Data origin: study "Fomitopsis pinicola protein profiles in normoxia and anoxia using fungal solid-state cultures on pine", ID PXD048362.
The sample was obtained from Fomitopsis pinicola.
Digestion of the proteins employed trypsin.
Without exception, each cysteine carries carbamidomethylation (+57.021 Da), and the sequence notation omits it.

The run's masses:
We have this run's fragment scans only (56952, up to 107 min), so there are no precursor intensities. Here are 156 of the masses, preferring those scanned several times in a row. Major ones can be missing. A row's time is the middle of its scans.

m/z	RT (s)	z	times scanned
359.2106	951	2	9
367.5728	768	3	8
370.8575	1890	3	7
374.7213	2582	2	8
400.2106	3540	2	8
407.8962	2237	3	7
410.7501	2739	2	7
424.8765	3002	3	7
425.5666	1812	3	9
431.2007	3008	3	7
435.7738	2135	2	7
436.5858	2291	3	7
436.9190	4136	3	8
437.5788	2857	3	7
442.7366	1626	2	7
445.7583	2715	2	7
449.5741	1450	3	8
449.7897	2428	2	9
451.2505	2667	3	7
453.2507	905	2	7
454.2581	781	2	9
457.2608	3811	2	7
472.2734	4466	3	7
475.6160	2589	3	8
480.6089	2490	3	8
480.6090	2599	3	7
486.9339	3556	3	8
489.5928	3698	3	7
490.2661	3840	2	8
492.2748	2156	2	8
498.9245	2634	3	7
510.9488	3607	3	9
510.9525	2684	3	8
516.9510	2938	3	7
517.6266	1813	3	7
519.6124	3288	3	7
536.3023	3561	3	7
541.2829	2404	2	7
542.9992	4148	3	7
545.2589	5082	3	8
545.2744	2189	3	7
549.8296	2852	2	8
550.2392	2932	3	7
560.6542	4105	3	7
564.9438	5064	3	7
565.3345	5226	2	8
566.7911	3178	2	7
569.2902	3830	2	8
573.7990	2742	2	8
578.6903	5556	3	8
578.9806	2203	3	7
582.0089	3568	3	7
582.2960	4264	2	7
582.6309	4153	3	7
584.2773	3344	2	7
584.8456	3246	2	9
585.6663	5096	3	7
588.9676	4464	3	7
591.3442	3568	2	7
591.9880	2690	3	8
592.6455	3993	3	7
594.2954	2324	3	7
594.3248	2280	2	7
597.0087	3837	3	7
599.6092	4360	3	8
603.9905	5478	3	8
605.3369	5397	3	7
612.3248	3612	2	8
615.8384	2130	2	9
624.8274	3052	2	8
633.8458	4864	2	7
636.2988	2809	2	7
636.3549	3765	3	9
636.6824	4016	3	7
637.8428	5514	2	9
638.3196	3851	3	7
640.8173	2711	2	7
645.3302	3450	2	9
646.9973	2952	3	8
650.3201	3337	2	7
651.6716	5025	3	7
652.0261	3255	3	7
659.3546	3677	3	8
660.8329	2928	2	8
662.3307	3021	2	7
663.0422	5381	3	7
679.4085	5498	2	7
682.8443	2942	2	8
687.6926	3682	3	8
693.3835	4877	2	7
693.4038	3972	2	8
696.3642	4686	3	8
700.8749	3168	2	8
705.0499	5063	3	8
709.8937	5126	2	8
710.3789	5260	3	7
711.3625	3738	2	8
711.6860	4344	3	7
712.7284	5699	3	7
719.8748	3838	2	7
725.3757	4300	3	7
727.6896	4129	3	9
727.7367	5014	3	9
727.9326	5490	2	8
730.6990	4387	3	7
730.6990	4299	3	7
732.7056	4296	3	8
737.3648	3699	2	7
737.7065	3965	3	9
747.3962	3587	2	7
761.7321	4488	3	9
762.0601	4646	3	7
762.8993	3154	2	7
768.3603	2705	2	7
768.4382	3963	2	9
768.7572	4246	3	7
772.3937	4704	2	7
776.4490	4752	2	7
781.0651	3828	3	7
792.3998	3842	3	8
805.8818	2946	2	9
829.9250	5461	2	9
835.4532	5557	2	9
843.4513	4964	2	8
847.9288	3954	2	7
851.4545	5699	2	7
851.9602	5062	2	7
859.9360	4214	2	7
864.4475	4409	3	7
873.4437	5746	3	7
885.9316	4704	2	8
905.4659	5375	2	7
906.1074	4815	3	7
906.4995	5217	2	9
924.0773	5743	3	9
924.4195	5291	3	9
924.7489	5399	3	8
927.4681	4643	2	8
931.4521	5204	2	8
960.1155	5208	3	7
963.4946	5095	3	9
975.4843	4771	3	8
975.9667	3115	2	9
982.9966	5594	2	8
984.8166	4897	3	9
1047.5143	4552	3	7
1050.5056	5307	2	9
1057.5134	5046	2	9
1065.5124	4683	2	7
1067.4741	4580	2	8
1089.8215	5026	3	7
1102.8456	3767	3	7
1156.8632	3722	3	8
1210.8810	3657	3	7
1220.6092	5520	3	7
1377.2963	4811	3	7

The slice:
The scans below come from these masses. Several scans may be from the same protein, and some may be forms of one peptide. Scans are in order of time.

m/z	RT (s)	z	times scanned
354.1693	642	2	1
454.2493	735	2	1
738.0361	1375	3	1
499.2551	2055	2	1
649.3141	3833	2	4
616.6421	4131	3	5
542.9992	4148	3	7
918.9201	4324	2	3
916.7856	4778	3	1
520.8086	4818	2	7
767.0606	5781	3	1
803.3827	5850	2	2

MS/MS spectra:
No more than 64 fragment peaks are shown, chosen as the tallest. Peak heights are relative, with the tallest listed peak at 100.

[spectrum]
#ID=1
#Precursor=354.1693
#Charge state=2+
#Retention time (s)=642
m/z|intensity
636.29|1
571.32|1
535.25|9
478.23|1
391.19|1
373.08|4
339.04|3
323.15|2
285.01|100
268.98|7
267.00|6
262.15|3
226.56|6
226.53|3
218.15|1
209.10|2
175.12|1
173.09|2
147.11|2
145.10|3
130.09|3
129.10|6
Peak labels: 175.12 -> y1, 262.15 -> y2, 391.19 -> y3, 478.23 -> y4, 535.25 -> y5, 636.29 -> y6, 173.09 -> b2, 145.10 -> a2
Proposed peptide: ATGSESR (probable)
Protein: Protein kinase domain-containing protein (FOMPIDRAFT_1146647, S8FPM3, Fomitopsis schrenkii)

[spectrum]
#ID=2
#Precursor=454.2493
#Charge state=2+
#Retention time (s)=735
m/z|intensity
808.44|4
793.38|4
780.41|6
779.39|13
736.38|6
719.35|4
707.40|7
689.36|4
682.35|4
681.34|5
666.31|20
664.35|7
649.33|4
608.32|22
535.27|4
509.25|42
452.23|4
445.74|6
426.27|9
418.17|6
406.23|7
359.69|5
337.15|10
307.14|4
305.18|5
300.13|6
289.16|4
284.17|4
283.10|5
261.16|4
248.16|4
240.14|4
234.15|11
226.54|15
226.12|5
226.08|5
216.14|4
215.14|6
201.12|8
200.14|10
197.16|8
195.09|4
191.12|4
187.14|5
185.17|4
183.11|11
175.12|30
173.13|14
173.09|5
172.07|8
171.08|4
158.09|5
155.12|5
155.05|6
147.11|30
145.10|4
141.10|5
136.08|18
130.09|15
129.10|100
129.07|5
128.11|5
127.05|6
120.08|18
Peak labels: 147.11 -> y1, 234.15 -> y2, 305.18 -> y3, 406.23 -> y4, 535.27 -> y5, 666.31 -> y6, 779.39 -> y7, 129.10 -> y1-H2O, 130.09 -> y1-NH3, 216.14 -> y2-H2O, 445.74 -> precursor-NH3²⁺
Proposed peptide: KIMETASK (secure)
Protein: Aldehyde dehydrogenase domain-containing protein (FOMPIDRAFT_1131909, S8DX43, Fomitopsis schrenkii)

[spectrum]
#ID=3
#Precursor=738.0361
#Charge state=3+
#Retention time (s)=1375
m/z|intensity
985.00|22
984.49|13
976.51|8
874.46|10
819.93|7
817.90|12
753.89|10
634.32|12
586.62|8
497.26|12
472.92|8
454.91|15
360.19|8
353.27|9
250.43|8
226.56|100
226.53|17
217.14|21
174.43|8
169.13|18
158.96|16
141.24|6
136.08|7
Peak labels: 360.19 -> y4, 497.26 -> y5, 634.32 -> y6, 976.51 -> y10, 817.90 -> y16²⁺, 874.46 -> y17²⁺, 984.49 -> y19²⁺, 217.14 -> a2, 136.08 -> imm(Y)
Proposed peptide: IMGYIESGKQEGATLHHGGAR (probable)
Protein: Aldehyde dehydrogenase domain-containing protein (FOMPIDRAFT_1131909, S8DX43, Fomitopsis schrenkii)

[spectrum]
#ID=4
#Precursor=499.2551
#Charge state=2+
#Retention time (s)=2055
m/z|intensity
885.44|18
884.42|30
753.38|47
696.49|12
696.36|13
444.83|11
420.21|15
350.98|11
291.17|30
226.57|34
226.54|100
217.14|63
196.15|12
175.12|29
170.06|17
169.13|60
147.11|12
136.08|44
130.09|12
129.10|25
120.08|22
Peak labels: 147.11 -> y1, 291.17 -> y3, 420.21 -> y4, 696.36 -> y6, 753.38 -> y7, 884.42 -> y8, 129.10 -> y1-H2O, 130.09 -> y1-NH3, 217.14 -> a2, 136.08 -> imm(Y)
Proposed peptide: IMGYIESGK (secure)
Protein: Aldehyde dehydrogenase domain-containing protein (FOMPIDRAFT_1131909, S8DX43, Fomitopsis schrenkii)

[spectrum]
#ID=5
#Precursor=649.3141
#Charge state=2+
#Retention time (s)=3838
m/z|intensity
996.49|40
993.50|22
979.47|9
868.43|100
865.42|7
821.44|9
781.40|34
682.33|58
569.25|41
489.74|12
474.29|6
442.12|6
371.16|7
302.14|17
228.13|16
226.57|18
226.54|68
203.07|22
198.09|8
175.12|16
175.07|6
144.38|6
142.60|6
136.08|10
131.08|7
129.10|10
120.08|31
Peak labels: 175.12 -> y1, 569.25 -> y4, 682.33 -> y5, 781.40 -> y6, 868.43 -> y7, 996.49 -> y8, 203.07 -> b2, 302.14 -> b3, 979.47 -> y8-NH3, 489.74 -> y8-H2O²⁺, 175.07 -> a2, 228.13 -> int(VQ), 120.08 -> imm(F)
Proposed peptide: SDVQSVISCFR (secure)
Protein: Aldehyde dehydrogenase domain-containing protein (FOMPIDRAFT_1131909, S8DX43, Fomitopsis schrenkii)

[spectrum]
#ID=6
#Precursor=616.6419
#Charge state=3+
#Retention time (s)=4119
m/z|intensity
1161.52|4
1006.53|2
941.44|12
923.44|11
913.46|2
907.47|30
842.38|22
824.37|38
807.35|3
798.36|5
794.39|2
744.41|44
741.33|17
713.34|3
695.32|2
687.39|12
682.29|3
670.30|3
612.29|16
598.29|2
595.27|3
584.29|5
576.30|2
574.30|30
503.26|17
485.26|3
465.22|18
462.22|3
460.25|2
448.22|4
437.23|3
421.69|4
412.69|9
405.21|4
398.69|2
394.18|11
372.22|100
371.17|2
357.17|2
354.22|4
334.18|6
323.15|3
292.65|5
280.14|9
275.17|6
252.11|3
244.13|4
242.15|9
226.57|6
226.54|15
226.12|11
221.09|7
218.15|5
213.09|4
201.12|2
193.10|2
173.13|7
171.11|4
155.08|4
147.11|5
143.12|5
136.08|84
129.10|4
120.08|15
Peak labels: 147.11 -> y1, 218.15 -> y2, 275.17 -> y3, 372.22 -> y4, 503.26 -> y5, 574.30 -> y6, 687.39 -> y7, 744.41 -> y8, 907.47 -> y9, 1006.53 -> y10, 280.14 -> b3, 394.18 -> b4, 465.22 -> b5, 612.29 -> b6, 741.33 -> b7, 371.17 -> b7²⁺, 842.38 -> b8, 421.69 -> b8²⁺, 941.44 -> b9, 129.10 -> y1-H2O, 201.12 -> y2-NH3, 354.22 -> y4-H2O, 595.27 -> b6-NH3, 824.37 -> b8-H2O, 412.69 -> b8-H2O²⁺, 923.44 -> b9-H2O, 462.22 -> b9-H2O²⁺, 437.23 -> a5, 584.29 -> a6, 913.46 -> a9, 143.12 -> int(GL-CO), 155.08 -> int(PG), 171.11 -> int(GL), 193.10 -> int(YG-CO), 221.09 -> int(YG), 226.12 -> int(PGA), 242.15 -> int(GLA), 252.11 -> int(HN), 323.15 -> int(AHN), 334.18 -> int(YGL), 405.21 -> int(YGLA), 120.08 -> imm(F), 136.08 -> imm(Y)
Proposed peptide: AAHNAFETVYGLAMPGAK (secure)
Protein: Aldehyde dehydrogenase domain-containing protein (FOMPIDRAFT_1131909, S8DX43, Fomitopsis schrenkii)

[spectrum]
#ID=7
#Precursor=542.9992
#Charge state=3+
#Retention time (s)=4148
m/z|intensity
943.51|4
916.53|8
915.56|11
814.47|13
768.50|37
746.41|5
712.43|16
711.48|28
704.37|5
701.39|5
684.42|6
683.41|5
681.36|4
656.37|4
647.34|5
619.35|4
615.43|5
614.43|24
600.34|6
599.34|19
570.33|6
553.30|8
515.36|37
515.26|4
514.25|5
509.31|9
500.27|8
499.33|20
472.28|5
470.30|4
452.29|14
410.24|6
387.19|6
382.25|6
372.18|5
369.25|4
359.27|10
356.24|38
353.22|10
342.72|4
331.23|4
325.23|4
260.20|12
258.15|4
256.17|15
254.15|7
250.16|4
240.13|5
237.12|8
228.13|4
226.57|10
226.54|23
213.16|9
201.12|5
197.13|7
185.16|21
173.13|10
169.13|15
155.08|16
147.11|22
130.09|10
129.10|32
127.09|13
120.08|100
Peak labels: 147.11 -> y1, 260.20 -> y2, 359.27 -> y3, 515.36 -> y5, 711.48 -> y7, 356.24 -> y7²⁺, 768.50 -> y8, 915.56 -> y9, 472.28 -> y13³⁺, 213.16 -> b2, 470.30 -> b4, 599.34 -> b5, 712.43 -> b6, 129.10 -> y1-H2O, 130.09 -> y1-NH3, 452.29 -> b4-H2O, 185.16 -> a2, 127.09 -> int(GP-CO), 155.08 -> int(GP), 169.13 -> int(PV-CO), 197.13 -> int(PV), 240.13 -> int(KE-H2O), 254.15 -> int(GPV), 256.17 -> int(VGV), 258.15 -> int(KE), 353.22 -> int(PVGV), 369.25 -> int(GVVI), 372.18 -> int(EEI), 387.19 -> int(KEE), 500.27 -> int(KEEI), 120.08 -> imm(F)
Proposed peptide: IVKEEIFGPVGVVIK (secure)
Protein: Aldehyde dehydrogenase domain-containing protein (FOMPIDRAFT_1131909, S8DX43, Fomitopsis schrenkii)
Likely interfering peptide: DKVINIESLDPALAK, charge 3, m/z 542.64; its peaks: 331.23 -> y3, 499.33 -> y5, 683.41 -> b6, 814.47 -> y8, 943.51 -> y9

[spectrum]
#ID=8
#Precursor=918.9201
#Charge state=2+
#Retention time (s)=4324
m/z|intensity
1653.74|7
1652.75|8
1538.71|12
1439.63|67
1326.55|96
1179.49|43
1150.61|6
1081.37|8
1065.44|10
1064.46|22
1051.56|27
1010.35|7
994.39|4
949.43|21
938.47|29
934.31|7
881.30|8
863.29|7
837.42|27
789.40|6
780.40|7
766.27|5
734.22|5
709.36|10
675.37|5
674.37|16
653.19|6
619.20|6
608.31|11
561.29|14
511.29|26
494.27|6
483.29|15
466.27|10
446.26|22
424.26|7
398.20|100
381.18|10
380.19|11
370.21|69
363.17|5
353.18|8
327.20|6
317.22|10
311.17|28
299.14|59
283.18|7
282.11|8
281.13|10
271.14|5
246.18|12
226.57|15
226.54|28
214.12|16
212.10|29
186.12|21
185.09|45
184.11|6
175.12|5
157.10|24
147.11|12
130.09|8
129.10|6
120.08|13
Peak labels: 147.11 -> y1, 246.18 -> y2, 317.22 -> y3, 446.26 -> y4, 561.29 -> y5, 674.37 -> y6, 789.40 -> y7, 949.43 -> y8, 1064.46 -> y9, 1179.49 -> y10, 1326.55 -> y11, 1439.63 -> y12, 1538.71 -> y13, 1652.75 -> y14, 185.09 -> b2, 299.14 -> b3, 398.20 -> b4, 511.29 -> b5, 129.10 -> y1-H2O, 130.09 -> y1-NH3, 281.13 -> b3-H2O, 282.11 -> b3-NH3, 380.19 -> b4-H2O, 381.18 -> b4-NH3, 157.10 -> a2, 271.14 -> a3, 370.21 -> a4, 483.29 -> a5, 184.11 -> int(PN-CO), 186.12 -> int(NV-CO), 212.10 -> int(PN), 214.12 -> int(NV), 311.17 -> int(PNV), 327.20 -> int(NVI), 120.08 -> imm(F)
Proposed peptide: SPNVIFDDCDLDEAVK (secure)
Protein: Aldehyde dehydrogenase domain-containing protein (FOMPIDRAFT_1131909, S8DX43, Fomitopsis schrenkii)

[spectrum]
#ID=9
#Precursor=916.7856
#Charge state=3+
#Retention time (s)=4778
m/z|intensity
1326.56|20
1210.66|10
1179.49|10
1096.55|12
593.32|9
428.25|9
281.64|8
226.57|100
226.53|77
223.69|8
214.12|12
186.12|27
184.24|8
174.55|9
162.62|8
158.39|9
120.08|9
Compared with scan 8, this peptide measures about 911.51 Da heavier. Shared peaks include scan 8's y10 and y11. Moved by the same mass: scan 8's b3 to 1210.66 (b12 here).
Peak labels: 1179.49 -> y10, 1326.56 -> y11, 214.12 -> b2, 428.25 -> b4, 1210.66 -> b12, 186.12 -> a2, 120.08 -> imm(F)
Proposed peptide: NVTLELGGKSPNVIFDDCDLDEAVK (uncertain)
Protein: Aldehyde dehydrogenase domain-containing protein (FOMPIDRAFT_1131909, S8DX43, Fomitopsis schrenkii), if the peptide is right

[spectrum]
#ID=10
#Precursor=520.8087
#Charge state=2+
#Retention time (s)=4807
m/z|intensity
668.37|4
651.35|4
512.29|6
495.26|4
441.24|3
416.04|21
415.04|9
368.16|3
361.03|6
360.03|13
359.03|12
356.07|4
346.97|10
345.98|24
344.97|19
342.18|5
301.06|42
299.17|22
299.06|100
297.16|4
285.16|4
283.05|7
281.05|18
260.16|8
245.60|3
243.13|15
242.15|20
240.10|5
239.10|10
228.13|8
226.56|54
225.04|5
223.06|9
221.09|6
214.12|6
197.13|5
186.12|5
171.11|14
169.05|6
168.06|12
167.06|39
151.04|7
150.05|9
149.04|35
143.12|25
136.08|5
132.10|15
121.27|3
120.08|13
Peak labels: 132.10 -> y1, 260.16 -> y2, 171.11 -> b2, 299.17 -> b3, 512.29 -> b5, 668.37 -> b7, 242.15 -> y2-H2O, 243.13 -> y2-NH3, 495.26 -> b5-NH3, 651.35 -> b7-NH3, 143.12 -> a2
Proposed peptide: AVQVNVGLQL (secure)
Protein: Aldehyde dehydrogenase domain-containing protein (FOMPIDRAFT_1131909, S8DX43, Fomitopsis schrenkii)

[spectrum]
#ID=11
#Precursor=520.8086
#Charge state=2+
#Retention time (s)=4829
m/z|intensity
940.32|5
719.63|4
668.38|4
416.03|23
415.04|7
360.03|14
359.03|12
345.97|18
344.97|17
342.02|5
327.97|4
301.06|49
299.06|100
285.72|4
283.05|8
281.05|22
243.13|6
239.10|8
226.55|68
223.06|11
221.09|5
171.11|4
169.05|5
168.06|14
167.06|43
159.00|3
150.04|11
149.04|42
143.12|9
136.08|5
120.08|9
Peak labels: 171.11 -> b2, 668.38 -> b7, 243.13 -> y2-NH3, 143.12 -> a2
Proposed peptide: AVQVNVGLQL (uncertain)
Protein: Aldehyde dehydrogenase domain-containing protein (FOMPIDRAFT_1131909, S8DX43, Fomitopsis schrenkii), if the peptide is right

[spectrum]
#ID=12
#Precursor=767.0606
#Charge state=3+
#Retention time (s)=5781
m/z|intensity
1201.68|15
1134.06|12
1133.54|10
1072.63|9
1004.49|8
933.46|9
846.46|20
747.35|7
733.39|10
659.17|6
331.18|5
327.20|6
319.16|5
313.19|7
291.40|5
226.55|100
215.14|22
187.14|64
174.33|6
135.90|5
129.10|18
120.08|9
Peak labels: 319.16 -> y3, 747.35 -> y7, 933.46 -> y9, 1004.49 -> y10, 313.19 -> b3, 129.10 -> y1-H2O
Proposed peptide: LAQLVEDNIDALASVEALDN(deam)GK (uncertain)
Protein: Aldehyde dehydrogenase domain-containing protein (FOMPIDRAFT_1131909, S8DX43, Fomitopsis schrenkii), if the peptide is right

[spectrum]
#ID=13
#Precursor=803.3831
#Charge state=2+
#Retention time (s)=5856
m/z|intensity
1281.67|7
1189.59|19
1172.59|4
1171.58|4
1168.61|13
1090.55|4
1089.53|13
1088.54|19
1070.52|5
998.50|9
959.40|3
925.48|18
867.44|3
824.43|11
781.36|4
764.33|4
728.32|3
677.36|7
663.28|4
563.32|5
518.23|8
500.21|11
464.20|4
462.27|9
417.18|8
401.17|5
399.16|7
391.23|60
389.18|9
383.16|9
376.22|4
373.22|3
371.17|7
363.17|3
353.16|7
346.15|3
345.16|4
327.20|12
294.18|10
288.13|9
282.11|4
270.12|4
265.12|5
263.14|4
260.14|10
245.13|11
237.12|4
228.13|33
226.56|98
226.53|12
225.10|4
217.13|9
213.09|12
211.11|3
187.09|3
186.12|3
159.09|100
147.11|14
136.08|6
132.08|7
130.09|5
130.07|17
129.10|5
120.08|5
Peak labels: 147.11 -> y1, 294.18 -> y2, 391.23 -> y3, 462.27 -> y4, 563.32 -> y5, 677.36 -> y6, 824.43 -> y7, 925.48 -> y8, 1088.54 -> y9, 1189.59 -> y10, 417.18 -> b3, 518.23 -> b4, 129.10 -> y1-H2O, 130.09 -> y1-NH3, 373.22 -> y3-H2O, 1171.58 -> y10-H2O, 213.09 -> b2-H2O, 399.16 -> b3-H2O, 500.21 -> b4-H2O, 663.28 -> b5-H2O, 764.33 -> b6-H2O, 389.18 -> a3, 217.13 -> int(PF-CO), 237.12 -> int(TY-CO), 245.13 -> int(PF), 260.14 -> int(TW-CO), 265.12 -> int(TY), 270.12 -> int(TW-H2O), 288.13 -> int(TW), 345.16 -> int(TFN-H2O), 363.17 -> int(TFN), 120.08 -> imm(F), 136.08 -> imm(Y), 159.09 -> imm(W), 1172.59 -> y10-H2O M+1
Proposed peptide: (ac)-STWTYTFNTAPFK (secure)
Protein: Aldehyde dehydrogenase domain-containing protein (FOMPIDRAFT_1131909, S8DX43, Fomitopsis schrenkii)

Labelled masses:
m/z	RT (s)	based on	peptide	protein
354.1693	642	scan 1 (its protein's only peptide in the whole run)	ATGSESR	Protein kinase domain-containing protein (S8FPM3) (rests on one peptide)
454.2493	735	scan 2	KIMETASK	Aldehyde dehydrogenase domain-containing protein (S8DX43)
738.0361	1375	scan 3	IMGYIESGKQEGATLHHGGAR	Aldehyde dehydrogenase domain-containing protein (S8DX43)
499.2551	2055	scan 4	IMGYIESGK	Aldehyde dehydrogenase domain-containing protein (S8DX43)
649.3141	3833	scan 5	SDVQSVISCFR	Aldehyde dehydrogenase domain-containing protein (S8DX43)
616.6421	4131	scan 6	AAHNAFETVYGLAMPGAK	Aldehyde dehydrogenase domain-containing protein (S8DX43)
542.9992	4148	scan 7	IVKEEIFGPVGVVIK	Aldehyde dehydrogenase domain-containing protein (S8DX43)
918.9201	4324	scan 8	SPNVIFDDCDLDEAVK	Aldehyde dehydrogenase domain-containing protein (S8DX43)
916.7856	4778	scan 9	NVTLELGGKSPNVIFDDCDLDEAVK (uncertain)	Aldehyde dehydrogenase domain-containing protein (S8DX43), if the peptide is right
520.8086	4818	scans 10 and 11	AVQVNVGLQL	Aldehyde dehydrogenase domain-containing protein (S8DX43)
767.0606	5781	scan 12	LAQLVEDNIDALASVEALDN(deam)GK (uncertain)	Aldehyde dehydrogenase domain-containing protein (S8DX43), if the peptide is right
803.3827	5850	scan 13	(ac)-STWTYTFNTAPFK	Aldehyde dehydrogenase domain-containing protein (S8DX43)

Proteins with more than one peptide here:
- Scans 2, 3, 4, 5, 6, 7, 8, 10 and 13: 9 peptides of Aldehyde dehydrogenase domain-containing protein (FOMPIDRAFT_1131909, S8DX43, Fomitopsis schrenkii). These scans cover residues 2-14, 66-83, 119-129, 251-258, 272-287, 352-372, 394-408 and 489-498 of its 498 residues. Scans 9, 11 and 12 may belong here too.